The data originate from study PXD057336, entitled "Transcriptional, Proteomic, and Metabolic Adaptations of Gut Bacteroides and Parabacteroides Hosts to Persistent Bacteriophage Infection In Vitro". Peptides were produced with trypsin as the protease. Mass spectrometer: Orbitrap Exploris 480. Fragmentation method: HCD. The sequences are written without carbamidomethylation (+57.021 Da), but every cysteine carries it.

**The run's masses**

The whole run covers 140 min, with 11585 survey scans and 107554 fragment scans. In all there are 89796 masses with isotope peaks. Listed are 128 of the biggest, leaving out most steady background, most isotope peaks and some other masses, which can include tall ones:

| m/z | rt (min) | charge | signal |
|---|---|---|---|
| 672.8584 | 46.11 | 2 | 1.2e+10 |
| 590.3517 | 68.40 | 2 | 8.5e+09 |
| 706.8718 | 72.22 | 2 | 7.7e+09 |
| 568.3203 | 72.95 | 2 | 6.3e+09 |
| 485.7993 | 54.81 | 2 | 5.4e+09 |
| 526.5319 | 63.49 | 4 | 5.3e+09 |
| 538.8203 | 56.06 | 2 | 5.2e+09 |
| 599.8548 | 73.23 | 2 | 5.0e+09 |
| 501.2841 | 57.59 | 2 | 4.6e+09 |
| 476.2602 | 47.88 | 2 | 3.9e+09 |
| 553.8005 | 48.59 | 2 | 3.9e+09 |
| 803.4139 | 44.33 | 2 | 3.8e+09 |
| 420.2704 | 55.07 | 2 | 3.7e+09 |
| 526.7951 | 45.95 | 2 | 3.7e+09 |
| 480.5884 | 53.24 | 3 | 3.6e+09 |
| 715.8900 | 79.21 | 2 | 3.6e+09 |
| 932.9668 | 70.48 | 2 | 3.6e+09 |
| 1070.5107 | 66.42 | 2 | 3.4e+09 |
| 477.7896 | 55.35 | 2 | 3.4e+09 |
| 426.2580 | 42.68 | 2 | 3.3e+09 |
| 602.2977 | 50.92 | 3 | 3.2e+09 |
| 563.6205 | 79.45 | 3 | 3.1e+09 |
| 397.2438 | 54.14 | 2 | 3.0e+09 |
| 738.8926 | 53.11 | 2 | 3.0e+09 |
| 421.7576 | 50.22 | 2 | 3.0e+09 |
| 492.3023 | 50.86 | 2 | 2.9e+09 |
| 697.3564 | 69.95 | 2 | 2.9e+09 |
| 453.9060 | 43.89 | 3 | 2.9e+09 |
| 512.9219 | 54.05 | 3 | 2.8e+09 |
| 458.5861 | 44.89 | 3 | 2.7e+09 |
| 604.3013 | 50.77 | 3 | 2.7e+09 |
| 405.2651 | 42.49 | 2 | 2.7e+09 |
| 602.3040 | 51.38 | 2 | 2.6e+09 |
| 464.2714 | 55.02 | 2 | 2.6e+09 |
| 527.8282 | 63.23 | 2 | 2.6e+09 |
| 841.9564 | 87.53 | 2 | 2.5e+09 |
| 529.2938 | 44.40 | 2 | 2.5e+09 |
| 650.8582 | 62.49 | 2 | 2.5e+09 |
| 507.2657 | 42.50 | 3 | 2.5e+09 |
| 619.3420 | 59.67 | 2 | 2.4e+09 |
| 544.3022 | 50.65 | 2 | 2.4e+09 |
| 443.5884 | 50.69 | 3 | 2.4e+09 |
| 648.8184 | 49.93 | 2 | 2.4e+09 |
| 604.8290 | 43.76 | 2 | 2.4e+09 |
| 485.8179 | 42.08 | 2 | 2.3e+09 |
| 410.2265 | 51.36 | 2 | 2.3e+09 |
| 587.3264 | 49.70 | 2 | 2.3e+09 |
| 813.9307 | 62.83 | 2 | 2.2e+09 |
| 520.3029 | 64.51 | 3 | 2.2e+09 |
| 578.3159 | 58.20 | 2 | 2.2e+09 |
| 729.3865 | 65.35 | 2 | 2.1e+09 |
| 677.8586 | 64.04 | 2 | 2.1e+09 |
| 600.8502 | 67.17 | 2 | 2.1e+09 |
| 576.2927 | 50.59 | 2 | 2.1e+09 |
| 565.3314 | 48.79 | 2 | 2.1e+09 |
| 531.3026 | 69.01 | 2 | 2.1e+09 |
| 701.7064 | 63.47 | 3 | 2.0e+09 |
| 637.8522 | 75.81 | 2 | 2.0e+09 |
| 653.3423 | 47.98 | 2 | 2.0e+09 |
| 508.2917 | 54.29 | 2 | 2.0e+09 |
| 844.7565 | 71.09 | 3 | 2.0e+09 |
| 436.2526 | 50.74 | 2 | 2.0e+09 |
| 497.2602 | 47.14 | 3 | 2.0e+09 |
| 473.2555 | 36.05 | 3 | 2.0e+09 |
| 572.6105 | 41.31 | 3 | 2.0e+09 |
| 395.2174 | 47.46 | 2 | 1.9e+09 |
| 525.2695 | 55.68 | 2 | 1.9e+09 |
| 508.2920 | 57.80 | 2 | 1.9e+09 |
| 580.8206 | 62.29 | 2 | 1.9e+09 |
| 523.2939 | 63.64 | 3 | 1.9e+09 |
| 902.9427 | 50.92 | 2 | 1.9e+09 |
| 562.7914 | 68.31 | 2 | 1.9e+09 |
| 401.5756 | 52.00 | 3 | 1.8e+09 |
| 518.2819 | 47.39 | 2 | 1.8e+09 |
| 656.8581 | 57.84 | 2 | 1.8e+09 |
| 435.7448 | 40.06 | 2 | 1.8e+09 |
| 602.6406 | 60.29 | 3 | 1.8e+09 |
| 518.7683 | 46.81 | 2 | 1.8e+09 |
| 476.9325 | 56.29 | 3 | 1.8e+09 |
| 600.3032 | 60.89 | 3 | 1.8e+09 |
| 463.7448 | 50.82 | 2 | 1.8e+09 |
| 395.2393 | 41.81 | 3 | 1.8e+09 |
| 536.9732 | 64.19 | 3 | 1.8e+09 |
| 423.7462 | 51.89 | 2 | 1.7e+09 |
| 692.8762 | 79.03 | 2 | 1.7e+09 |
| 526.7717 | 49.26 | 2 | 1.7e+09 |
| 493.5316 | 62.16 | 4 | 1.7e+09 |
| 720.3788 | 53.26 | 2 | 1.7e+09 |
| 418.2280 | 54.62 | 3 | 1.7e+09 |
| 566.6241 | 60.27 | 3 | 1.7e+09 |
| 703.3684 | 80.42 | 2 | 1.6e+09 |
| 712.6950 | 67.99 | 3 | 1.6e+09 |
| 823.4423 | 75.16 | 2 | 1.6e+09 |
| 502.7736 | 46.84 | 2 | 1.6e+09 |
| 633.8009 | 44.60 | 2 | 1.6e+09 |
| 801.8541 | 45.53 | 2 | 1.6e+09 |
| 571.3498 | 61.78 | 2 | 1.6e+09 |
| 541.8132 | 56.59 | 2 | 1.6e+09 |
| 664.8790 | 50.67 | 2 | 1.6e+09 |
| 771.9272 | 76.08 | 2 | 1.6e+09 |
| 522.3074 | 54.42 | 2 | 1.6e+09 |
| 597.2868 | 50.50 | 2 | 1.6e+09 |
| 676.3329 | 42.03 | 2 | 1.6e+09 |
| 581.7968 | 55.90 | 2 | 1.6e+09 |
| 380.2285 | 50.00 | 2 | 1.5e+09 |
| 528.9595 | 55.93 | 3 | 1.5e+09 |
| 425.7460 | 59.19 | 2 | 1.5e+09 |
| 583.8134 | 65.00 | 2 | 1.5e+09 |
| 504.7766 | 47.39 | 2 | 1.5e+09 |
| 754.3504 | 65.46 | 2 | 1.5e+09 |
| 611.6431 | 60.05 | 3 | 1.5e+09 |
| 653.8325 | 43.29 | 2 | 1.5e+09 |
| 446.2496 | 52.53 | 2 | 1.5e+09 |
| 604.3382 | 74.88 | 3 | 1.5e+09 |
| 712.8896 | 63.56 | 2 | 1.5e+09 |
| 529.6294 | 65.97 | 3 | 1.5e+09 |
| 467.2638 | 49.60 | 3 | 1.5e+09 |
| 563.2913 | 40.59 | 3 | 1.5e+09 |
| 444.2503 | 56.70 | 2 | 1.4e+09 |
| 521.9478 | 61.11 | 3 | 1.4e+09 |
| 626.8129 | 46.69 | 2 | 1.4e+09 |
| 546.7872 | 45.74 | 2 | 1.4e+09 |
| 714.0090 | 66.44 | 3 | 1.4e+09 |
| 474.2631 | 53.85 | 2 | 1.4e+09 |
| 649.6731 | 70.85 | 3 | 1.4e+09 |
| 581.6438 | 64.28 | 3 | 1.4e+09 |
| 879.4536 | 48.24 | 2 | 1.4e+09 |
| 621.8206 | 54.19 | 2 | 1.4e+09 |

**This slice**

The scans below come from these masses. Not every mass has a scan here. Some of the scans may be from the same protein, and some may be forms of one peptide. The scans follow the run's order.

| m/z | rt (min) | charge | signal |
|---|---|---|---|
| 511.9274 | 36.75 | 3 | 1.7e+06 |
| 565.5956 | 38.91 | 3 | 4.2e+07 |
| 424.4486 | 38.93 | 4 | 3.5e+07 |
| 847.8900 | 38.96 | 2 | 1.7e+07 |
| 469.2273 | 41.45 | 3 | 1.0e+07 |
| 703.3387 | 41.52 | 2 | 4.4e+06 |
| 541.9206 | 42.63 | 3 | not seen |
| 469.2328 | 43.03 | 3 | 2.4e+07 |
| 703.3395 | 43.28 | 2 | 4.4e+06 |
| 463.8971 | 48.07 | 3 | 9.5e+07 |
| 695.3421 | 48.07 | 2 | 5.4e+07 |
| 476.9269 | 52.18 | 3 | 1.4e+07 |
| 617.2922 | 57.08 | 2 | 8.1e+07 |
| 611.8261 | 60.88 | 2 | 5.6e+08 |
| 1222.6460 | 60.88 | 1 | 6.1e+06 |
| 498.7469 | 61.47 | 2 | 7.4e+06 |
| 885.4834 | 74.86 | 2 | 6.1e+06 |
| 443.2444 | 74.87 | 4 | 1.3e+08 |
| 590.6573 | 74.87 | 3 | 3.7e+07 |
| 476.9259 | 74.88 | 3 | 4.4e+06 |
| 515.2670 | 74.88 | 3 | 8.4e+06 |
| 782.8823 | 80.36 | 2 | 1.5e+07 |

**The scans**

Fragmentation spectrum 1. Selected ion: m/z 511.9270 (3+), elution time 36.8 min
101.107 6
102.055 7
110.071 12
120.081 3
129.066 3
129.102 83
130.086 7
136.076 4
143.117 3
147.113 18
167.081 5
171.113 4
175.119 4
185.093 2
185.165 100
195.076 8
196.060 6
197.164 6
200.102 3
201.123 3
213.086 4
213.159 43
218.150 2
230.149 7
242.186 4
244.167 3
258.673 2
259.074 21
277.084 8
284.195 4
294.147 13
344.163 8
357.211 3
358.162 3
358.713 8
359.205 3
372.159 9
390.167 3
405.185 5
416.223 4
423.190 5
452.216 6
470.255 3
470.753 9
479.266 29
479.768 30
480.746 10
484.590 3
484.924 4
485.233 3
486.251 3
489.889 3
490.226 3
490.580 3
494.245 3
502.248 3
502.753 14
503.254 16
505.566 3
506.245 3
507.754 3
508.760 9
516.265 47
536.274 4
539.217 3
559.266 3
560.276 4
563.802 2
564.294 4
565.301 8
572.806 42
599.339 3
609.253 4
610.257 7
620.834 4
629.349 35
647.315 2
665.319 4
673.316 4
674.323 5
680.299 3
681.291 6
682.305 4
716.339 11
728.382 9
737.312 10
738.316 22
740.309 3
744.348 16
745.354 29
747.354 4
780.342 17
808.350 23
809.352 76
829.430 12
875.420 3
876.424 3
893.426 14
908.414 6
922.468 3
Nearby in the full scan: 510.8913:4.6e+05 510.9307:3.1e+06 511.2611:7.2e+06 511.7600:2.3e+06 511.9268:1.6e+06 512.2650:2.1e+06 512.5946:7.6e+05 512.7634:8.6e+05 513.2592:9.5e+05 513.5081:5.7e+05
Peptide candidates: {"EM[Oxidation]ILAEDAEGRRK": "99%"}
Source protein: Pyruvate, phosphate dikinase (DWX27_00465, A0A412PJ88, Bacteroides intestinalis)
Peak labels: {"y1 +K": 147.113, "y4^2+ +GRR": 258.673, "y6^2+ +AE": 358.713, "y7^2+ +D": 416.223, "y8^2+ +E": 480.746, "y9^2+ +A": 516.265, "y10^2+ +L": 572.806, "y11^2+ +I": 629.349, "b2 +EM[Oxidation]": 277.084, "b3 +I": 390.167, "b4 +L": 503.254, "y1-H2O": 129.102, "y1-NH3": 130.086, "y9-NH3^2+": 507.754, "y10-H2O^2+": 563.802, "y10-NH3^2+": 564.294, "y11-NH3^2+": 620.834, "b2-CH4SO": 213.086, "b2-H2O": 259.074, "b3-H2O": 372.159, "a1": 102.055, "p-NH3^3+": 506.245, "immonium K": 101.107}
Likely co-fragmented peptide: LVAGAADM[Oxidation]EK (2+), giving b2 213.159, b3 284.195, y3 423.190, y5 609.253, y7 737.312, b8 745.354, y8 808.350

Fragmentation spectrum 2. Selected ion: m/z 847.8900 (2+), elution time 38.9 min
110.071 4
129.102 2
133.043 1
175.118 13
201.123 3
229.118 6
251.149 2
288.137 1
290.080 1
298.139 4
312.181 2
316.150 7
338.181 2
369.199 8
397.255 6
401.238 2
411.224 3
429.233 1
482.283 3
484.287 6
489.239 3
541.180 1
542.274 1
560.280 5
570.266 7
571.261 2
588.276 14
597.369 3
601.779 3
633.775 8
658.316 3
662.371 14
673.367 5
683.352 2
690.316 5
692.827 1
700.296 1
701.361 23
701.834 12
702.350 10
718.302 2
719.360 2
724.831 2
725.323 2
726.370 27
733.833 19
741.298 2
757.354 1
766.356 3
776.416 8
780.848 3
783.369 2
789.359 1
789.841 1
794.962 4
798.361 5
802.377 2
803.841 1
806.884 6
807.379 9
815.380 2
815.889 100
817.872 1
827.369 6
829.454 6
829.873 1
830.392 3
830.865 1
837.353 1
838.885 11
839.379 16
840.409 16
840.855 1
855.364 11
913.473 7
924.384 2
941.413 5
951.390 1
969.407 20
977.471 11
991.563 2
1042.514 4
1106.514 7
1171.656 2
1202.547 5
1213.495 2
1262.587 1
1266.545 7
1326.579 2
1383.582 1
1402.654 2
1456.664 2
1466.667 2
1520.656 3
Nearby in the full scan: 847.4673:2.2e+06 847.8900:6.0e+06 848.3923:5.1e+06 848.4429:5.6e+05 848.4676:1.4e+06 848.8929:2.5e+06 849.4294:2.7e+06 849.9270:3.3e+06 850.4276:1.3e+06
Peptide candidates: {"VESLCEHNPM[Oxidation]LGHR": "99%"}
Source protein: Pyruvate, phosphate dikinase (DWX27_00465, A0A412PJ88, Bacteroides intestinalis)
Peak labels: {"y1 +R": 175.118, "y3 +GH": 369.199, "y4 +L": 482.283, "y6 +PM[Oxidation]": 726.370, "y7 +N": 840.409, "y8 +H": 977.471, "y8^2+": 489.239, "y9 +E": 1106.514, "y10 +C": 1266.545, "y10^2+": 633.775, "y11^2+ +L": 690.316, "y12 +S": 1466.667, "y12^2+": 733.833, "y13^2+ +E": 798.361, "b2 +VE": 229.118, "b3 +S": 316.150, "b4 +L": 429.233, "b6 +CE": 718.302, "b7 +H": 855.364, "b8 +N": 969.407, "b10 +PM[Oxidation]": 1213.495, "b11 +L": 1326.579, "b13 +GH": 1520.656, "y6-CH4SO": 662.371, "y7-CH4SO": 776.416, "y8-CH4SO": 913.473, "y9-CH4SO": 1042.514, "y10-CH4SO": 1202.547, "y10-CH4SO^2+": 601.779, "y11-CH4SO^2+": 658.316, "y12-CH4SO": 1402.654, "y12-CH4SO^2+": 701.834, "y12-H2O^2+": 724.831, "y12-NH3^2+": 725.323, "y13-CH4SO^2+": 766.356, "y13-NH3^2+": 789.841, "b3-H2O": 298.139, "b4-H2O": 411.224, "b6-H2O": 700.296, "b7-H2O": 837.353, "b8-H2O": 951.390, "b11-CH4SO": 1262.587, "b13-CH4SO": 1456.664, "a2": 201.123, "a4": 401.238, "a7": 827.369, "a8": 941.413, "p-CH4SO^2+": 815.889, "p-H2O^2+": 838.885, "p-NH3^2+": 839.379, "internal CE": 290.080, "internal CEHN": 541.180, "immonium H": 110.071, "immonium C(cam)": 133.043}

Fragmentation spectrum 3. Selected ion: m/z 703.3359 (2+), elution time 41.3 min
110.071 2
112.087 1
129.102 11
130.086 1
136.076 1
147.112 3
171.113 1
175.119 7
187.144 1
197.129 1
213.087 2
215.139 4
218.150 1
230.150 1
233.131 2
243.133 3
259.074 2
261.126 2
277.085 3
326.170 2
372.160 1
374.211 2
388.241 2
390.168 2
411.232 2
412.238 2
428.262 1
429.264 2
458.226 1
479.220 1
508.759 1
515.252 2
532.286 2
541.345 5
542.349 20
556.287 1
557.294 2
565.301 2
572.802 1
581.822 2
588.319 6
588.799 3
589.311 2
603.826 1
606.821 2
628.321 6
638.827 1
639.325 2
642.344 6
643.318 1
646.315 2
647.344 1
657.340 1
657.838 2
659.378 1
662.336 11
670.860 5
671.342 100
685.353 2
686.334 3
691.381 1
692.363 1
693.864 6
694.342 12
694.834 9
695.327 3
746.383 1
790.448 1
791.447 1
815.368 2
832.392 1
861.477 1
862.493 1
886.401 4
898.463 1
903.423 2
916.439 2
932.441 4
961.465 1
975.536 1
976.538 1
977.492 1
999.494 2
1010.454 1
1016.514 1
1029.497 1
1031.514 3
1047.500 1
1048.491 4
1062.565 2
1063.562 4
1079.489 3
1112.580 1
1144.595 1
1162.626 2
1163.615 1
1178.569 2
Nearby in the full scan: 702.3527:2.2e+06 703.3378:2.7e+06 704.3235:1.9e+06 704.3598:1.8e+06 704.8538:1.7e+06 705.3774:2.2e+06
Compared with scan 1, the neutral mass is about 128.10 Da lighter. Shared peaks include that scan's b2 and b3. Shifted by that mass, divided by the ion's charge: that scan's y10^2+ to 508.759 (y9^2+ here), y11^2+ to 565.301 (y10^2+ here).
Peptide candidates: {"EM[Oxidation]ILAEDAEGRR": "90%"}
Source protein: Pyruvate, phosphate dikinase (DWX27_00465, A0A412PJ88, Bacteroides intestinalis)
Peak labels: {"y1 +R": 175.119, "y3 +GR": 388.241, "y5 +AE": 588.319, "y7 +ED": 832.392, "y8 +A": 903.423, "y9 +L": 1016.514, "y9^2+": 508.759, "y10^2+ +I": 565.301, "b2 +EM[Oxidation]": 277.085, "b3 +I": 390.168, "y7-NH3": 815.368, "y8-NH3": 886.401, "y9-NH3": 999.494, "y10-NH3": 1112.580, "b2-CH4SO": 213.087, "b2-H2O": 259.074, "b3-CH4SO": 326.170, "b3-H2O": 372.160, "p-CH4SO^2+": 671.342, "p-H2O^2+": 694.342, "p-NH3^2+": 694.834, "immonium R-NH3": 112.087}

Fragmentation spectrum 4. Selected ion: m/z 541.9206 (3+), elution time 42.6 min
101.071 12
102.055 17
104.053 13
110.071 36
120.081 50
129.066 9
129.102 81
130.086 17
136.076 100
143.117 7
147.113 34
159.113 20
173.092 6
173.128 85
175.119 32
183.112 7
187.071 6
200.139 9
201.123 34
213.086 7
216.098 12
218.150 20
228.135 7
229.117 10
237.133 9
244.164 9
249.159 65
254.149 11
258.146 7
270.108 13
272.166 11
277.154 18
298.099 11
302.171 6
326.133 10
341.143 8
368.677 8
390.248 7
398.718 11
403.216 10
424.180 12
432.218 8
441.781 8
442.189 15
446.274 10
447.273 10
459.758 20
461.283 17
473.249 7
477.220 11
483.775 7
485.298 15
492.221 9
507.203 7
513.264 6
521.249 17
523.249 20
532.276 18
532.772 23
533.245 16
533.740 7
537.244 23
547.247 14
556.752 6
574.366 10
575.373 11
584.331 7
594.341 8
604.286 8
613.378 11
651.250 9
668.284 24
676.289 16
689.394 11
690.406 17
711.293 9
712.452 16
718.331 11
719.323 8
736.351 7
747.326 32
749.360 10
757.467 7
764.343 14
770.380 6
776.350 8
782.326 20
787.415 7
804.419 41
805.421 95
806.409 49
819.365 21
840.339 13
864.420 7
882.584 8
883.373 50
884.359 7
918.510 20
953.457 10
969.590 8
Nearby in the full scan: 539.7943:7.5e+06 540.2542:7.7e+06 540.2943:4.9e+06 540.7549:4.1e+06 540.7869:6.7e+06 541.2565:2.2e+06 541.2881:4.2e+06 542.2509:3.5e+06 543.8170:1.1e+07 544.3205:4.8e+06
Peptide candidates: {"AM[Oxidation]REM[Oxidation]ILAEDAEGR": "90%"}
Source protein: Pyruvate, phosphate dikinase (DWX27_00465, A0A412PJ88, Bacteroides intestinalis)
Peak labels: {"y1 +R": 175.119, "y4 +AEG": 432.218, "y5 +D": 547.247, "y6 +E": 676.289, "y7 +A": 747.326, "b5^2+": 326.133, "b6 +I": 764.343, "a6": 736.351, "immonium E": 102.055, "immonium M": 104.053}
Likely co-fragmented peptide: SITNMGGTM[Oxidation]R (2+), giving b2 201.123, b3 302.171, y5 537.244, y6 668.284, y7 782.326, y8 883.373

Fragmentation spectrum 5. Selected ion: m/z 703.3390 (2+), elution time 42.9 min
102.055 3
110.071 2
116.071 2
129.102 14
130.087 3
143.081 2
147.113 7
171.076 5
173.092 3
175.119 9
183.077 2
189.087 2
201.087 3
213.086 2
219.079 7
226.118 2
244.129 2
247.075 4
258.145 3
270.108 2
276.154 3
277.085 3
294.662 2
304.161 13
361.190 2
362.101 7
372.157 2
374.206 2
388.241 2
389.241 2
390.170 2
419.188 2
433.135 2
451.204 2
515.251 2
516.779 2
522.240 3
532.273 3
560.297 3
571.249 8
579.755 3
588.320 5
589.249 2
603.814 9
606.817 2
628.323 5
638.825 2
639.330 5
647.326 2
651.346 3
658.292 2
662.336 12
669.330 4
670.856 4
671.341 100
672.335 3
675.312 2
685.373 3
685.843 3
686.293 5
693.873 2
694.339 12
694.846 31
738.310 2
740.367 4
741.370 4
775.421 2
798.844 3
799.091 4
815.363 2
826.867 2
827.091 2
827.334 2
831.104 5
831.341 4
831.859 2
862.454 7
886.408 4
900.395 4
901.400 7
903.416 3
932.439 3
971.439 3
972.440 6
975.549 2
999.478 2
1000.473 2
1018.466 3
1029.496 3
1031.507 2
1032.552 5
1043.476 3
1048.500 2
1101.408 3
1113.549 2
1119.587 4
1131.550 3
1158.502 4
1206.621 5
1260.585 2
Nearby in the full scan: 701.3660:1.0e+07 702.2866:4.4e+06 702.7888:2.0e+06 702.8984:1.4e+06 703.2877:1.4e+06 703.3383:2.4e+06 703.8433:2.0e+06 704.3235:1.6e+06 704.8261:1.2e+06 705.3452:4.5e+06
Same precursor as scan 3, but 2 min later. Recurring here: that scan's b2, b3, y1, y3, y5 and y8.
Peptide candidates: {"EM[Oxidation]ILAEDAEGRR": "90%"}
Source protein: Pyruvate, phosphate dikinase (DWX27_00465, A0A412PJ88, Bacteroides intestinalis)
Peak labels: {"y1 +R": 175.119, "y3 +GR": 388.241, "y5 +AE": 588.320, "y8 +AED": 903.416, "y11^2+ +M[Oxidation]IL": 638.825, "b2 +EM[Oxidation]": 277.085, "b3 +I": 390.170, "y7-NH3": 815.363, "y8-NH3": 886.408, "y9-NH3": 999.478, "y11-CH4SO^2+": 606.817, "b2-CH4SO": 213.086, "b3-H2O": 372.157, "b6-CH4SO": 639.330, "a1": 102.055, "p-CH4SO^2+": 671.341, "p-H2O^2+": 694.339, "y9-NH3 isotope": 1000.473}
Likely co-fragmented peptide: DMDAACAHIDER (2+), giving b2 247.075, y2 304.161, b3 362.101, y3 419.188, b4 433.135, y4 532.273, y5 669.330, y6 740.367, y7 900.395, y8 971.439

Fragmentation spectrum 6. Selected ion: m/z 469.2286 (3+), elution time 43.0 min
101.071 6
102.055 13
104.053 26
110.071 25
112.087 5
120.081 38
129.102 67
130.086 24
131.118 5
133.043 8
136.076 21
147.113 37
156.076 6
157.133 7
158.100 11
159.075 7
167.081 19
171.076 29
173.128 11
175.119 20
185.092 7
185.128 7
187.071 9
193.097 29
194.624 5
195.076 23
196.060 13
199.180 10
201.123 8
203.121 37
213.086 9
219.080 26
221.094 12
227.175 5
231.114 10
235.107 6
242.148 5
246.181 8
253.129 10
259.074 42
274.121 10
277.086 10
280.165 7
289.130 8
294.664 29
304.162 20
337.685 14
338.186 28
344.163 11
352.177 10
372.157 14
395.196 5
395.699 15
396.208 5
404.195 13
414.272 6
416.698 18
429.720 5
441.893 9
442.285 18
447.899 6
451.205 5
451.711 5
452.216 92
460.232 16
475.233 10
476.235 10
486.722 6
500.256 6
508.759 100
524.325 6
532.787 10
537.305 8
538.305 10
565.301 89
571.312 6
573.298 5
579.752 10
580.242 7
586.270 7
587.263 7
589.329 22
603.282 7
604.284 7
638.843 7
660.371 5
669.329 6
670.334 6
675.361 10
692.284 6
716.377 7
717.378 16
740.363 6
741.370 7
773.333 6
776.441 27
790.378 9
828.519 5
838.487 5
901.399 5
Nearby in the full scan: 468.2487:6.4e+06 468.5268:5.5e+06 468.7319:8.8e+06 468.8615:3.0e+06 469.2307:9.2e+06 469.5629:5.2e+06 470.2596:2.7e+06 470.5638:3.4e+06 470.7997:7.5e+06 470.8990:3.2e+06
The same neutral mass as scan 3, in a different charge state, but 2 min later. The peaks in common include scan 3's b2, y1, y9^2+ and y10^2+.
Peptide candidates: {"EM[Oxidation]ILAEDAEGRR": "99%"}
Source protein: Pyruvate, phosphate dikinase (DWX27_00465, A0A412PJ88, Bacteroides intestinalis)
Peak labels: {"y1 +R": 175.119, "y3^2+ +GR": 194.624, "y5^2+ +AE": 294.664, "y6^2+ +D": 352.177, "y7^2+ +E": 416.698, "y8^2+ +A": 452.216, "y9^2+ +L": 508.759, "y10^2+ +I": 565.301, "b2 +EM[Oxidation]": 277.086, "y4-NH3": 500.256, "b2-CH4SO": 213.086, "b2-H2O": 259.074, "b3-H2O": 372.157, "a1": 102.055, "p-CH4SO^3+": 447.899, "immonium M": 104.053, "immonium R-NH3": 112.087}

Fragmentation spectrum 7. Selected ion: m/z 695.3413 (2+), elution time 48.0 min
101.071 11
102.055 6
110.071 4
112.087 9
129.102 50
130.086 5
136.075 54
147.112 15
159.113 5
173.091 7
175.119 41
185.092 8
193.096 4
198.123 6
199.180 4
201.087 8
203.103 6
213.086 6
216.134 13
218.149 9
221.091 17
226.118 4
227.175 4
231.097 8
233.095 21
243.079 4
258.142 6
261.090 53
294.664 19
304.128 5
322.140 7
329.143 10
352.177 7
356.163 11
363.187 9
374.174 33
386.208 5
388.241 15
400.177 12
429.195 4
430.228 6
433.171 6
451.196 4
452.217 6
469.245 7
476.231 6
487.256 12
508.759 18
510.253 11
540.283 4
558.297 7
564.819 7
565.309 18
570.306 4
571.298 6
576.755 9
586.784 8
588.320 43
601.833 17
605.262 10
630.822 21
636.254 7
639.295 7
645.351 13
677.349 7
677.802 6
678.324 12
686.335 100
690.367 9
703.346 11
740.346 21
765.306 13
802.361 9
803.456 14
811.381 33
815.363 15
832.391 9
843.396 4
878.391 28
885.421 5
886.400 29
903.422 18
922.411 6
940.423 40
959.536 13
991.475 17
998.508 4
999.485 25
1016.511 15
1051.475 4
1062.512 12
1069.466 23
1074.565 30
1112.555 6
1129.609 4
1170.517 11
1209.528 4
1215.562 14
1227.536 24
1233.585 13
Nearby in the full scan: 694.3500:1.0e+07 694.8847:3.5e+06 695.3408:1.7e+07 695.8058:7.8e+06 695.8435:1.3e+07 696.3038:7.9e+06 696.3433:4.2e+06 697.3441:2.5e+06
Compared with scan 3, the neutral mass is about 15.99 Da lighter. The peaks in common include that scan's y1, y3, y5, y7, y8, y9 and y9^2+. Moved by the same mass: scan 3's b2 to 261.090, b3 to 374.174.
Peptide candidates: {"EMILAEDAEGRR": "99%"}
Source protein: Pyruvate, phosphate dikinase (DWX27_00465, A0A412PJ88, Bacteroides intestinalis)
Peak labels: {"y1 +R": 175.119, "y3 +GR": 388.241, "y5 +AE": 588.320, "y6 +D": 703.346, "y6^2+": 352.177, "y7 +E": 832.391, "y8 +A": 903.422, "y8^2+": 452.217, "y9 +L": 1016.511, "y9^2+": 508.759, "y11^2+ +MI": 630.822, "b2 +EM": 261.090, "b3 +I": 374.174, "b4 +L": 487.256, "b5 +A": 558.297, "b7 +ED": 802.361, "b11": 1215.562, "y5-H2O": 570.306, "y5-NH3": 571.298, "y7-NH3": 815.363, "y8-H2O": 885.421, "y8-NH3": 886.400, "y9-H2O": 998.508, "y9-NH3": 999.485, "b2-H2O": 243.079, "b3-H2O": 356.163, "b4-H2O": 469.245, "b5-H2O": 540.283, "a1": 102.055, "a2": 233.095, "p-H2O^2+": 686.335, "internal AE-CO": 173.091, "internal IL-CO": 199.180, "internal AE": 201.087, "internal IL": 227.175, "internal LAED": 429.195, "immonium R-NH3": 112.087}
Likely co-fragmented peptide: YGTEEATEFSEK (2+), giving y1 147.112, b2 221.091, b3 322.140, y3 363.187, y4 510.253, y5 639.295, y6 740.346, y7 811.381, y8 940.423, y9 1069.466, y10 1170.517, y11 1227.536

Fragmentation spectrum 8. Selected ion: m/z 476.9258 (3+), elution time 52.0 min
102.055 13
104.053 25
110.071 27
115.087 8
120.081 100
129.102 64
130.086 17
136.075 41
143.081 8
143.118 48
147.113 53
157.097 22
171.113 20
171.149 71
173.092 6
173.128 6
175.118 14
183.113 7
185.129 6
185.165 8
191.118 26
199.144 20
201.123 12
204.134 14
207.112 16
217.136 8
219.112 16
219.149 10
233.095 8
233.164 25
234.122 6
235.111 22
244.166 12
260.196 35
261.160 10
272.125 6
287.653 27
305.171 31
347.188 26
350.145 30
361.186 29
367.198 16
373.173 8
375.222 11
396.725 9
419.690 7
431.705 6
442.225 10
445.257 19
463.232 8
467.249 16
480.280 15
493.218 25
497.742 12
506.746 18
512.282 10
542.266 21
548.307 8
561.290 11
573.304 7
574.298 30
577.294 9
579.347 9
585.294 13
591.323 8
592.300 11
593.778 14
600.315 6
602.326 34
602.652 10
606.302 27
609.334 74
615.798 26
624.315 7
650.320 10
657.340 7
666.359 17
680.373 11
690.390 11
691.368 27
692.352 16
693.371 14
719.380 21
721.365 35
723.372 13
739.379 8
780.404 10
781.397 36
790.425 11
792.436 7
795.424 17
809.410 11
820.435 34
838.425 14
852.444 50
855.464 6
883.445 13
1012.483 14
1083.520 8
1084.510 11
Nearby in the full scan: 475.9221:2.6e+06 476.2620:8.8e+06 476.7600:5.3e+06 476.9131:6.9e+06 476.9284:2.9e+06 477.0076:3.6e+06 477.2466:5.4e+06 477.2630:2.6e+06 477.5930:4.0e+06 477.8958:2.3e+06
Peptide candidates: {"PPLHEFVPHDLK": "99%"}
Source protein: Pyruvate, phosphate dikinase (DWX27_00465, A0A412PJ88, Bacteroides intestinalis)
Peak labels: {"y1 +K": 147.113, "y2 +L": 260.196, "y3 +D": 375.222, "y4 +H": 512.282, "y5 +P": 609.334, "y5^2+": 305.171, "y7 +FV": 855.464, "y9^2+ +HE": 561.290, "y11^2+ +PL": 666.359, "b4": 445.257, "b5 +E": 574.298, "b5^2+": 287.653, "b6 +F": 721.365, "b6^2+": 361.186, "b7 +V": 820.435, "b10^2+ +PHD": 585.294, "y1-H2O": 129.102, "y1-NH3": 130.086, "y5-H2O": 591.323, "y6-H2O": 690.390, "a6": 693.371, "a7": 792.436, "internal PHD": 350.145, "internal PHDL": 463.232, "internal PLHEF": 624.315, "immonium E": 102.055, "immonium H": 110.071, "immonium F": 120.081}

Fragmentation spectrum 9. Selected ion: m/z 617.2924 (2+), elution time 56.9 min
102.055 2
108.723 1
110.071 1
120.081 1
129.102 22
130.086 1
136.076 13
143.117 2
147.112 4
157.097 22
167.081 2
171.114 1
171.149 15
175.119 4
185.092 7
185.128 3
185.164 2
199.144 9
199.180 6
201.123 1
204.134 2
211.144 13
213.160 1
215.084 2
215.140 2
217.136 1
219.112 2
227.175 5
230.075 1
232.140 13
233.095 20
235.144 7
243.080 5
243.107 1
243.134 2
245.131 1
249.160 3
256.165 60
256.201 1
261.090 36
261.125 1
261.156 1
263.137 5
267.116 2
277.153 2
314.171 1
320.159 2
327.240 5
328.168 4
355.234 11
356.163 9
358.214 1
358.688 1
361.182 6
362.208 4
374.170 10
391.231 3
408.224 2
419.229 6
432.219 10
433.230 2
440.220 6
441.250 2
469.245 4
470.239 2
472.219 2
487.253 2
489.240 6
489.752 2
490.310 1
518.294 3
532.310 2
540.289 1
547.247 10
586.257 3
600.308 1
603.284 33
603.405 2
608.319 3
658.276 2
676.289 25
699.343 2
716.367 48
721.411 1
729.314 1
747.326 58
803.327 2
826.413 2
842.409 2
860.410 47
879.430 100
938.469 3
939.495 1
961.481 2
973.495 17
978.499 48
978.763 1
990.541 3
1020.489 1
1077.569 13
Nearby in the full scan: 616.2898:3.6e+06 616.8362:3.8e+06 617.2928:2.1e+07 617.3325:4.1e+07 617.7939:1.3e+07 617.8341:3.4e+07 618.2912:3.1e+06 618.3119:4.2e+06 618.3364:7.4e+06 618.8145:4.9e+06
Relative to scan 7, this peptide measures about 156.10 Da lighter. The peaks in common include scan 7's b2, b3, b4 and y1. Shifted by that mass: that scan's y3 to 232.140 (y2 here), y5 to 432.219 (y4 here), y6 to 547.247 (y5 here), y7 to 676.289 (y6 here), y8 to 747.326 (y7 here).
Peptide candidates: {"EMILAEDAEGR": "99%"}
Source protein: Pyruvate, phosphate dikinase (DWX27_00465, A0A412PJ88, Bacteroides intestinalis)
Peak labels: {"y1 +R": 175.119, "y2 +G": 232.140, "y3 +E": 361.182, "y4 +A": 432.219, "y5 +D": 547.247, "y6 +E": 676.289, "y7 +A": 747.326, "y8 +L": 860.410, "y9 +I": 973.495, "b2 +EM": 261.090, "b3 +I": 374.170, "b4 +L": 487.253, "y6-H2O": 658.276, "y7-H2O": 729.314, "b2-H2O": 243.080, "b3-H2O": 356.163, "b4-H2O": 469.245, "b5-H2O": 540.289, "a1": 102.055, "a2": 233.095, "internal LAE": 314.171, "internal MIL": 358.214}
Likely co-fragmented peptide: GVVVYLNQEGR (2+), giving b2 157.097, b3 256.165, b4 355.234, y4 489.240, b5 518.294, y5 603.284, y6 716.367, y7 879.430, y8 978.499, y9 1077.569

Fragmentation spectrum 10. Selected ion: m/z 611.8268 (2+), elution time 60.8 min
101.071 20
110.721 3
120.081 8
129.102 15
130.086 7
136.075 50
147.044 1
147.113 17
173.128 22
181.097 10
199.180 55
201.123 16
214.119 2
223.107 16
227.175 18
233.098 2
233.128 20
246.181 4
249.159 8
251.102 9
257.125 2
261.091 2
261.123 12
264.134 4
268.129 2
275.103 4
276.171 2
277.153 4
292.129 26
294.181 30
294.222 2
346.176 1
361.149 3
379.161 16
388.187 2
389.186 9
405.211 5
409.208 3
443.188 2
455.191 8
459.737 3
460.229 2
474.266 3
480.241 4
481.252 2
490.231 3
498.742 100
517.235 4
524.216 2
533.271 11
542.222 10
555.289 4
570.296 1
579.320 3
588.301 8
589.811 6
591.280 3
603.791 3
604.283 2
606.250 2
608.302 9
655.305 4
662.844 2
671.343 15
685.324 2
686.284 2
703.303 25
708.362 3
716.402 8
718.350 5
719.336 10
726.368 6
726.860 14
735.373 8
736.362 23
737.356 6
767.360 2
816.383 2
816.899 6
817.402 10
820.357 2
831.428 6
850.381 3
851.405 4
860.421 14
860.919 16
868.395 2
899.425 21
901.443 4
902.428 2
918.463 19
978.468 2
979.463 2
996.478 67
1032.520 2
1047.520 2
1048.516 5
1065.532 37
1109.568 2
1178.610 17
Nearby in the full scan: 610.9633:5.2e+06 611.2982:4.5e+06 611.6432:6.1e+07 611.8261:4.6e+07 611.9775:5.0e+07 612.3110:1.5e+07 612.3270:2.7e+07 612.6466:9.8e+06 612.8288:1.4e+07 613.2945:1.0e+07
Peptide candidates: {"ILPYQQADFK": "99%"}
Source protein: Pyruvate, phosphate dikinase (DWX27_00465, A0A412PJ88, Bacteroides intestinalis)
Peak labels: {"y1 +K": 147.113, "y2 +F": 294.181, "y3 +D": 409.208, "y4 +A": 480.241, "y5 +Q": 608.302, "y6 +Q": 736.362, "y7 +Y": 899.425, "y8 +P": 996.478, "y8^2+": 498.742, "y9 +L": 1109.568, "y9^2+": 555.289, "b2 +IL": 227.175, "y1-H2O": 129.102, "y1-NH3": 130.086, "y2-H2O": 276.171, "y2-NH3": 277.153, "y5-NH3": 591.280, "y6-H2O": 718.350, "y6-NH3": 719.336, "y8-H2O": 978.468, "y8-NH3^2+": 490.231, "a2": 199.180, "internal PY-CO": 233.128, "internal QQ": 257.125, "internal PY": 261.123, "internal YQ-CO": 264.134, "internal YQ": 292.129, "internal QQAD": 443.188, "internal PYQQAD": 703.303, "immonium Q": 101.071, "immonium F": 120.081, "immonium Y": 136.075, "y8-H2O isotope": 979.463}
Likely co-fragmented peptide: ISYQYIFSDKNNNVK (3+), giving b2 201.123, y2 246.181, y4 474.266, b5 655.305, y6 716.402, y7 831.428, y8 918.463, y9 1065.532, y10 1178.610

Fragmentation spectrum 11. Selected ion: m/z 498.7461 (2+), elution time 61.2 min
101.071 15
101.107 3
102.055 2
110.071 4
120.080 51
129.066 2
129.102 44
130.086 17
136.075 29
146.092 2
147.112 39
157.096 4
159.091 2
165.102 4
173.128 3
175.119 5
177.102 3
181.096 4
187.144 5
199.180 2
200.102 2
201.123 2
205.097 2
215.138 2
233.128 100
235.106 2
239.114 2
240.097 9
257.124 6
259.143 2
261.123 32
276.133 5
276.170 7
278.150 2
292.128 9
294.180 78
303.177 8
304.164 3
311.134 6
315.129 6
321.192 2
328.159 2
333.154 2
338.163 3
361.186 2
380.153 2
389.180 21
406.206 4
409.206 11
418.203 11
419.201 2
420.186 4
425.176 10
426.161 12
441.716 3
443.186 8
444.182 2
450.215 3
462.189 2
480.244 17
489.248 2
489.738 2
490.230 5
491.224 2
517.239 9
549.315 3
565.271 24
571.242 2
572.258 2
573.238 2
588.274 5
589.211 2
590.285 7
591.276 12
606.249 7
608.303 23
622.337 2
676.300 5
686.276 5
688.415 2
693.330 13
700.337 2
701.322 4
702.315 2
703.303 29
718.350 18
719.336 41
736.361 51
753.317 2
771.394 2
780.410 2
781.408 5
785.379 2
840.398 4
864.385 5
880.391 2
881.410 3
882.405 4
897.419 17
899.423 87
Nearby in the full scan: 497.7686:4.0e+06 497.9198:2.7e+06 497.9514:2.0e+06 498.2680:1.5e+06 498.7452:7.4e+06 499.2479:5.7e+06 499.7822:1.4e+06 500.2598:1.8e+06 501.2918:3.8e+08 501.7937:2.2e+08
Compared with scan 10, this peptide measures about 226.16 Da lighter. The peaks in common include that scan's y1, y2, y3, y4, y5, y6 and y7.
Peptide candidates: {"PYQQADFK": "99%"}
Source protein: Pyruvate, phosphate dikinase (DWX27_00465, A0A412PJ88, Bacteroides intestinalis)
Peak labels: {"y1 +K": 147.112, "y2 +F": 294.180, "y3 +D": 409.206, "y4 +A": 480.244, "y5 +Q": 608.303, "y6 +Q": 736.361, "y7 +Y": 899.423, "y7^2+": 450.215, "b2 +PY": 261.123, "b3 +Q": 389.180, "b4 +Q": 517.239, "b5 +A": 588.274, "b6 +D": 703.303, "y1-H2O": 129.102, "y1-NH3": 130.086, "y2-H2O": 276.170, "y5-NH3": 591.276, "y6-H2O": 718.350, "y6-NH3": 719.336, "y7-H2O": 881.410, "b6-NH3": 686.276, "a2": 233.128, "a3": 361.186, "a4": 489.248, "p-H2O^2+": 489.738, "p-NH3^2+": 490.230, "internal QA": 200.102, "internal QQ": 257.124, "internal YQ": 292.128, "internal QAD": 315.129, "internal QQA": 328.159, "internal YQQ": 420.186, "internal QQAD": 443.186, "internal YQQA": 491.224, "immonium Q": 101.071, "immonium K": 101.107, "immonium F": 120.080, "immonium Y": 136.075}

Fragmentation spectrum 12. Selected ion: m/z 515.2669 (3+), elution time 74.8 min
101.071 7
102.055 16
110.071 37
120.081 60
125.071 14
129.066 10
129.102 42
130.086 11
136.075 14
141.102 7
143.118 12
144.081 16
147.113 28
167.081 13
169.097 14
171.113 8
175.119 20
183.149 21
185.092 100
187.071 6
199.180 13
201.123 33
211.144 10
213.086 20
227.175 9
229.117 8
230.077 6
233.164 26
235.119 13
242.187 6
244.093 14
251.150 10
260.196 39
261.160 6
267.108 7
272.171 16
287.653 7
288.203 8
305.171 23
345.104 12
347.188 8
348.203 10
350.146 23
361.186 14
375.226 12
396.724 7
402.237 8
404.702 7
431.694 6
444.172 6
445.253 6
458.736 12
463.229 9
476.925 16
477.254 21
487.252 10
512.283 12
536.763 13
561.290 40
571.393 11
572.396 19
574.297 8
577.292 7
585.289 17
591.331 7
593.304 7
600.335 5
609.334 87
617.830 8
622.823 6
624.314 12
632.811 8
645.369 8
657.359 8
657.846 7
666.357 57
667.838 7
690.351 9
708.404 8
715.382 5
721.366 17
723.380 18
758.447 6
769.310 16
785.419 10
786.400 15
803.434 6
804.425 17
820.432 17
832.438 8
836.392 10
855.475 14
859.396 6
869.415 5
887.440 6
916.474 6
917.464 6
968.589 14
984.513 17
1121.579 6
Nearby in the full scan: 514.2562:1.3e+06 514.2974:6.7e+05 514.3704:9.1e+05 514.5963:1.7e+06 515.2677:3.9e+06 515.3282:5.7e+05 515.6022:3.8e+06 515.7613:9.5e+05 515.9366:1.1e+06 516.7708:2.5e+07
Against scan 8, the neutral mass is about 115.02 Da heavier. Shared peaks include scan 8's y2, y3, y4, y5, y5^2+, y7, y9^2+ and y11^2+. Shifted by that mass: scan 8's b6 to 836.392 (b7 here).
Peptide candidates: {"DPPLHEFVPHDLK": "99%"}
Source protein: Pyruvate, phosphate dikinase (DWX27_00465, A0A412PJ88, Bacteroides intestinalis)
Peak labels: {"y1 +K": 147.113, "y2 +L": 260.196, "y3 +D": 375.226, "y4 +H": 512.283, "y5 +P": 609.334, "y5^2+": 305.171, "y6 +V": 708.404, "y7 +F": 855.475, "y8 +E": 984.513, "y9 +H": 1121.579, "y9^2+": 561.290, "y10^2+ +L": 617.830, "y11^2+ +P": 666.357, "y12^3+ +P": 476.925, "b2 +DP": 213.086, "b7": 836.392, "b10^2+ +VPH": 585.289, "y1-H2O": 129.102, "y1-NH3": 130.086, "y2-H2O": 242.187, "y11-H2O^2+": 657.359, "y11-NH3^2+": 657.846, "a2": 185.092, "internal PL-CO": 183.149, "internal DL-CO": 201.123, "internal PL": 211.144, "internal DL": 229.117, "internal PH": 235.119, "internal LH": 251.150, "internal HE": 267.108, "internal PLH": 348.203, "internal PHD": 350.146, "internal PPLH": 445.253, "internal PHDL": 463.229, "internal PPLHE": 574.297, "internal PLHEF": 624.314, "internal PPLHEF": 721.366, "internal PLHEFV": 723.380, "immonium E": 102.055, "immonium H": 110.071, "immonium F": 120.081, "y12^3+ isotope": 477.254}

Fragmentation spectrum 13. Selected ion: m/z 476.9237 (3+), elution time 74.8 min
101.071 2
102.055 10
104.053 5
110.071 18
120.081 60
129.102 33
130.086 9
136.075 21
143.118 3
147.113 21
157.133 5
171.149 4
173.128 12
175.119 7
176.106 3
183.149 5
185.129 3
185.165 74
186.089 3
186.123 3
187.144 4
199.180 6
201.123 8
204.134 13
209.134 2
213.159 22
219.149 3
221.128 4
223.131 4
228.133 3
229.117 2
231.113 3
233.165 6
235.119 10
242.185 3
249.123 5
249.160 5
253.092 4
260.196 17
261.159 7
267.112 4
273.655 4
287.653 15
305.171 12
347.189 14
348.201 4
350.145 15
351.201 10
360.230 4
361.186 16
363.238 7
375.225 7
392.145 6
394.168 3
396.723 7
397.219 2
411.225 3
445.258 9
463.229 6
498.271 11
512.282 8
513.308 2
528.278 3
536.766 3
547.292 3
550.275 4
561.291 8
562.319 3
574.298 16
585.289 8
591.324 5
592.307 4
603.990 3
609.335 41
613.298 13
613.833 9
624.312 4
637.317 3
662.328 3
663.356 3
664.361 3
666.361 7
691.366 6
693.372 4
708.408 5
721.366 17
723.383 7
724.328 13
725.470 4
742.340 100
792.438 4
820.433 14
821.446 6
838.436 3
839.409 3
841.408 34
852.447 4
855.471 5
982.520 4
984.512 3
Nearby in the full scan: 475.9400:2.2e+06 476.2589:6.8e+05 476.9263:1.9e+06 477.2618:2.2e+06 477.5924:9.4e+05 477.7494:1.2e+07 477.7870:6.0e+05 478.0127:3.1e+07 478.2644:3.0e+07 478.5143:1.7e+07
Same precursor as scan 8, but 23 min later. Shared peaks include that scan's y2, y3, y4, y5, y5^2+, y7, y9^2+ and y11^2+.
Peptide candidates: {"PPLHEFVPHDLK": "99%"}
Source protein: Pyruvate, phosphate dikinase (DWX27_00465, A0A412PJ88, Bacteroides intestinalis)
Peak labels: {"y1 +K": 147.113, "y2 +L": 260.196, "y3 +D": 375.225, "y4 +H": 512.282, "y5 +P": 609.335, "y5^2+": 305.171, "y6 +V": 708.408, "y7 +F": 855.471, "y8 +E": 984.512, "y9^2+ +H": 561.291, "y11^2+ +PL": 666.361, "b4": 445.258, "b4^2+": 223.131, "b5 +E": 574.298, "b5^2+": 287.653, "b6 +F": 721.366, "b6^2+": 361.186, "b7 +V": 820.433, "b10^2+ +PHD": 585.289, "y1-H2O": 129.102, "y1-NH3": 130.086, "y2-H2O": 242.185, "y5-H2O": 591.324, "y5-NH3": 592.307, "y7-NH3": 838.436, "a6": 693.372, "a7": 792.438, "internal PLH": 348.201, "internal PHD": 350.145, "internal PHDL": 463.229, "internal PLHEF": 624.312, "internal PLHEFV": 723.383, "immonium E": 102.055, "immonium H": 110.071, "immonium F": 120.081}

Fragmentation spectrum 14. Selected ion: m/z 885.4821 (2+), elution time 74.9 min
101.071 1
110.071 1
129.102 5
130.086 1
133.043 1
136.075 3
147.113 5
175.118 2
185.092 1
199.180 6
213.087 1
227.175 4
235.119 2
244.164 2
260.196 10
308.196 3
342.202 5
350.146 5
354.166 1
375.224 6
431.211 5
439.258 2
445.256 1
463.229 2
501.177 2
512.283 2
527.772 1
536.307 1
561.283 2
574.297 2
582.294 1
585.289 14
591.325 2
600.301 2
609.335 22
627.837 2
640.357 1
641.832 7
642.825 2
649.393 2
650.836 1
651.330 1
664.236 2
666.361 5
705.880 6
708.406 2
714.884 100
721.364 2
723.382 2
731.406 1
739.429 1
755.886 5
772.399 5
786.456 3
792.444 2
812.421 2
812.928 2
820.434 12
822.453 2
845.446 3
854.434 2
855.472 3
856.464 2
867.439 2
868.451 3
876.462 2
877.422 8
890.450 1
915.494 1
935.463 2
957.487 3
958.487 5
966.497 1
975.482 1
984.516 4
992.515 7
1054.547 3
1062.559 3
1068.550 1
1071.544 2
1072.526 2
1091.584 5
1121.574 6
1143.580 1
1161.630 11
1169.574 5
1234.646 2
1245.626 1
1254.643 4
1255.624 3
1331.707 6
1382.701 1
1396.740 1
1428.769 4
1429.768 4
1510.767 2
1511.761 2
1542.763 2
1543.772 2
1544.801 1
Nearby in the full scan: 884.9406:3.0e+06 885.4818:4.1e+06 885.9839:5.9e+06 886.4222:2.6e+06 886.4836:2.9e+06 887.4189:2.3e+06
Relative to scan 12, this peptide measures about 226.17 Da heavier. The two peak together, so the shorter may have broken off the longer in the ion source. Recurring here: that scan's y3, y4, y5, y6, y7, y8, y9 and y11^2+. Moved by the same mass: that scan's b2 to 439.258 (b4 here), b7 to 1062.559 (b9 here).
Peptide candidates: {"LLDPPLHEFVPHDLK": "99%"}
Source protein: Pyruvate, phosphate dikinase (DWX27_00465, A0A412PJ88, Bacteroides intestinalis)
Peak labels: {"y1 +K": 147.113, "y2 +L": 260.196, "y3 +D": 375.224, "y4 +H": 512.283, "y5 +P": 609.335, "y6 +V": 708.406, "y7 +F": 855.472, "y8 +E": 984.516, "y9 +H": 1121.574, "y10 +L": 1234.646, "y11 +P": 1331.707, "y11^2+": 666.361, "y12 +P": 1428.769, "y12^2+": 714.884, "y13^2+ +D": 772.399, "b2 +LL": 227.175, "b3 +D": 342.202, "b4 +P": 439.258, "b5 +P": 536.307, "b6 +L": 649.393, "b7 +H": 786.456, "b8 +E": 915.494, "b9 +F": 1062.559, "b10 +V": 1161.630, "b13 +PHD": 1510.767, "b13^2+": 755.886, "b14^2+ +L": 812.421, "y1-H2O": 129.102, "y1-NH3": 130.086, "y5-H2O": 591.325, "y8-H2O": 966.497, "y12-H2O^2+": 705.880, "y14-NH3^2+": 820.434, "a2": 199.180, "internal DP-CO": 185.092, "internal DP": 213.087, "internal PH": 235.119, "internal PPL": 308.196, "internal PHD": 350.146, "internal PPLH": 445.256, "internal PHDL": 463.229, "internal PPLHE": 574.297, "internal PPLHEF": 721.364, "internal PLHEFV": 723.382, "immonium H": 110.071, "b14^2+ isotope": 812.928, "y12 isotope": 1429.768, "b13 isotope": 1511.761}

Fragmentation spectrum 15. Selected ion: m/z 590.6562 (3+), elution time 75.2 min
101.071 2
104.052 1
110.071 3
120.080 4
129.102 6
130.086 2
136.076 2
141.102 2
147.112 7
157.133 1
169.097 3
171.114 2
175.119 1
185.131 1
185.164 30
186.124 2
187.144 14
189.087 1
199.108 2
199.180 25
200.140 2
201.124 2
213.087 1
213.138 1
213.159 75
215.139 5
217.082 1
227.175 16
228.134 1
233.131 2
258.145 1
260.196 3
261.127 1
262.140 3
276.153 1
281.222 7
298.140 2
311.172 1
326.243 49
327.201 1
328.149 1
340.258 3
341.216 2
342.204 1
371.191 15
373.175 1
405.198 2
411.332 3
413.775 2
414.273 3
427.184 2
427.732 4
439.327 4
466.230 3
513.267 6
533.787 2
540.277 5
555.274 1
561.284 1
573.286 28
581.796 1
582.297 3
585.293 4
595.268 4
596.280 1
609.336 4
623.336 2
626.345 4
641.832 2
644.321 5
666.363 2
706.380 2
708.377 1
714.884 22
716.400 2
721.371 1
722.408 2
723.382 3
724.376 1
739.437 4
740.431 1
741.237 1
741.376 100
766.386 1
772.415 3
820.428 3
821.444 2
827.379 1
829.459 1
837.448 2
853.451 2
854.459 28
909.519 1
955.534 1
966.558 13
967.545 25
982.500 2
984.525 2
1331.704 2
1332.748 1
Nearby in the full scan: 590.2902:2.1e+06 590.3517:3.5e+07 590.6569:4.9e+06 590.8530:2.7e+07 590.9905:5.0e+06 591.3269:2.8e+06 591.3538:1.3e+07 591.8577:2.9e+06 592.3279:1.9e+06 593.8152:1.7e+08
Same neutral mass as scan 14, at another charge and at about the same time. Recurring here: scan 14's b3, y1, y2, y5, y8, y11, y11^2+ and y12^2+.
Peptide candidates: {"LLDPPLHEFVPHDLK": "99%"}
Source protein: Pyruvate, phosphate dikinase (DWX27_00465, A0A412PJ88, Bacteroides intestinalis)
Peak labels: {"y1 +K": 147.112, "y2 +L": 260.196, "y5 +PHD": 609.336, "y8 +EFV": 984.525, "y9^2+ +H": 561.284, "y11 +PL": 1331.704, "y11^2+": 666.363, "y12^2+ +P": 714.884, "b2 +LL": 227.175, "b3 +D": 342.204, "y1-H2O": 129.102, "y1-NH3": 130.086, "y7-H2O": 837.448, "y12-NH3^2+": 706.380, "y14-NH3^2+": 820.428, "a2": 199.180, "immonium H": 110.071, "immonium F": 120.080}
Likely co-fragmented peptide: VLILPAPAEEK (2+), giving b2 213.159, y2 276.153, b3 326.243, y3 405.198, b4 439.327, y5 573.286, y6 644.321, y7 741.376, y8 854.459, y9 967.545

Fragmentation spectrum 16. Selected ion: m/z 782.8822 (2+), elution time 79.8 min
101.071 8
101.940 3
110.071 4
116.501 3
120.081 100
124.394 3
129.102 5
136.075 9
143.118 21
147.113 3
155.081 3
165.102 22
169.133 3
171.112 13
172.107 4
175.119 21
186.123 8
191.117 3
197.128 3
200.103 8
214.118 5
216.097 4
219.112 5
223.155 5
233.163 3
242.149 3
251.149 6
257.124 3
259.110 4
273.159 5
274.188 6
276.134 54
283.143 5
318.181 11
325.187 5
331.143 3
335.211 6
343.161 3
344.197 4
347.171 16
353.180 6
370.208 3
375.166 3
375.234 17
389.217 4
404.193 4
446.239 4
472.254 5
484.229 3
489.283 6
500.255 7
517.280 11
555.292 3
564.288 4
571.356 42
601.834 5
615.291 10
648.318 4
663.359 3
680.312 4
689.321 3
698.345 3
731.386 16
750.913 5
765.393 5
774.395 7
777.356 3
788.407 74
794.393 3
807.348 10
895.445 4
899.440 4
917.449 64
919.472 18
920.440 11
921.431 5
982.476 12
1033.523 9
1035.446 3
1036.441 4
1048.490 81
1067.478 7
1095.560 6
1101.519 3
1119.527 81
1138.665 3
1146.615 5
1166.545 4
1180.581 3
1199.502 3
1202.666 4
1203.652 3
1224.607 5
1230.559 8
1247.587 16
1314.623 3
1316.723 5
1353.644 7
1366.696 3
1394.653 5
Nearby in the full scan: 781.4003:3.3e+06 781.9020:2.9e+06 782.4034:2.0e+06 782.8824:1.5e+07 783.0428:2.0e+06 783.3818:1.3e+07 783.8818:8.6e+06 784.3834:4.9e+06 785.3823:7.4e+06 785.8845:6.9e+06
Peptide candidates: {"GIFQAMEGCPVTVR": "99%"}
Source protein: Pyruvate, phosphate dikinase (DWX27_00465, A0A412PJ88, Bacteroides intestinalis)
Peak labels: {"y1 +R": 175.119, "y2 +V": 274.188, "y3 +T": 375.234, "y5 +PV": 571.356, "y6 +C": 731.386, "y7 +G": 788.407, "y8 +E": 917.449, "y9 +M": 1048.490, "y10 +A": 1119.527, "y11 +Q": 1247.587, "y12 +F": 1394.653, "b2 +GI": 171.112, "b3 +F": 318.181, "b4 +Q": 446.239, "b5 +A": 517.280, "b6 +M": 648.318, "b7 +E": 777.356, "y8-H2O": 899.440, "y10-H2O": 1101.519, "y11-NH3": 1230.559, "y11-H2O^2+": 615.291, "y12-NH3^2+": 689.321, "b5-NH3": 500.255, "a2": 143.118, "a5": 489.283, "internal PV-CO": 169.133, "internal QA-CO": 172.107, "internal PV": 197.128, "internal QA": 200.103, "internal FQ": 276.134, "internal QAM": 331.143, "internal FQA": 347.171, "internal IFQ": 389.217, "immonium Q": 101.071, "immonium F": 120.081}

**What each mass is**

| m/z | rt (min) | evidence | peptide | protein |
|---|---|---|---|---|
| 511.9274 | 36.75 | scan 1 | EM[Oxidation]ILAEDAEGRRK | Pyruvate, phosphate dikinase (A0A412PJ88) |
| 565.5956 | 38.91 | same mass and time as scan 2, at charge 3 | VESLCEHNPM[Oxidation]LGHR | Pyruvate, phosphate dikinase (A0A412PJ88) |
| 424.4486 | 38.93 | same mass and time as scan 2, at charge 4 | VESLCEHNPM[Oxidation]LGHR | Pyruvate, phosphate dikinase (A0A412PJ88) |
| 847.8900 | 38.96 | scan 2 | VESLCEHNPM[Oxidation]LGHR | Pyruvate, phosphate dikinase (A0A412PJ88) |
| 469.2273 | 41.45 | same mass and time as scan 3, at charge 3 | EM[Oxidation]ILAEDAEGRR | Pyruvate, phosphate dikinase (A0A412PJ88) |
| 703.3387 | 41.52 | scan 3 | EM[Oxidation]ILAEDAEGRR | Pyruvate, phosphate dikinase (A0A412PJ88) |
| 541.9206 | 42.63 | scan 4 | AM[Oxidation]REM[Oxidation]ILAEDAEGR | Pyruvate, phosphate dikinase (A0A412PJ88) |
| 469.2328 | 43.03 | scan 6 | EM[Oxidation]ILAEDAEGRR | Pyruvate, phosphate dikinase (A0A412PJ88) |
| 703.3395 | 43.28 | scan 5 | EM[Oxidation]ILAEDAEGRR | Pyruvate, phosphate dikinase (A0A412PJ88) |
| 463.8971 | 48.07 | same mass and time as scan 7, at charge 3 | EMILAEDAEGRR | Pyruvate, phosphate dikinase (A0A412PJ88) |
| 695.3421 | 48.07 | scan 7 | EMILAEDAEGRR | Pyruvate, phosphate dikinase (A0A412PJ88) |
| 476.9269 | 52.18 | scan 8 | PPLHEFVPHDLK | Pyruvate, phosphate dikinase (A0A412PJ88) |
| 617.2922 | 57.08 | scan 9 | EMILAEDAEGR | Pyruvate, phosphate dikinase (A0A412PJ88) |
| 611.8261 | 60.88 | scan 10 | ILPYQQADFK | Pyruvate, phosphate dikinase (A0A412PJ88) |
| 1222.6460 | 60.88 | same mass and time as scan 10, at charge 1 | ILPYQQADFK | Pyruvate, phosphate dikinase (A0A412PJ88) |
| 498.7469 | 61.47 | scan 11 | PYQQADFK | Pyruvate, phosphate dikinase (A0A412PJ88) |
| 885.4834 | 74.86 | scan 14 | LLDPPLHEFVPHDLK | Pyruvate, phosphate dikinase (A0A412PJ88) |
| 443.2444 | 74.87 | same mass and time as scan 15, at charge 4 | LLDPPLHEFVPHDLK | Pyruvate, phosphate dikinase (A0A412PJ88) |
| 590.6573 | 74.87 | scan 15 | LLDPPLHEFVPHDLK | Pyruvate, phosphate dikinase (A0A412PJ88) |
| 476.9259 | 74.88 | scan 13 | PPLHEFVPHDLK | Pyruvate, phosphate dikinase (A0A412PJ88) |
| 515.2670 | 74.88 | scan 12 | DPPLHEFVPHDLK | Pyruvate, phosphate dikinase (A0A412PJ88) |
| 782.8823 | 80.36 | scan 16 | GIFQAMEGCPVTVR | Pyruvate, phosphate dikinase (A0A412PJ88) |

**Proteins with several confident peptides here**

- Scans 1, 2, 3, 4, 5, 6, 7, 8, 9, 10, 11, 12, 13, 14, 15 and 16: 11 peptides of Pyruvate, phosphate dikinase (DWX27_00465, A0A412PJ88, Bacteroides intestinalis). These scans cover residues 608-623, 628-666 and 686-699 of its 908 residues.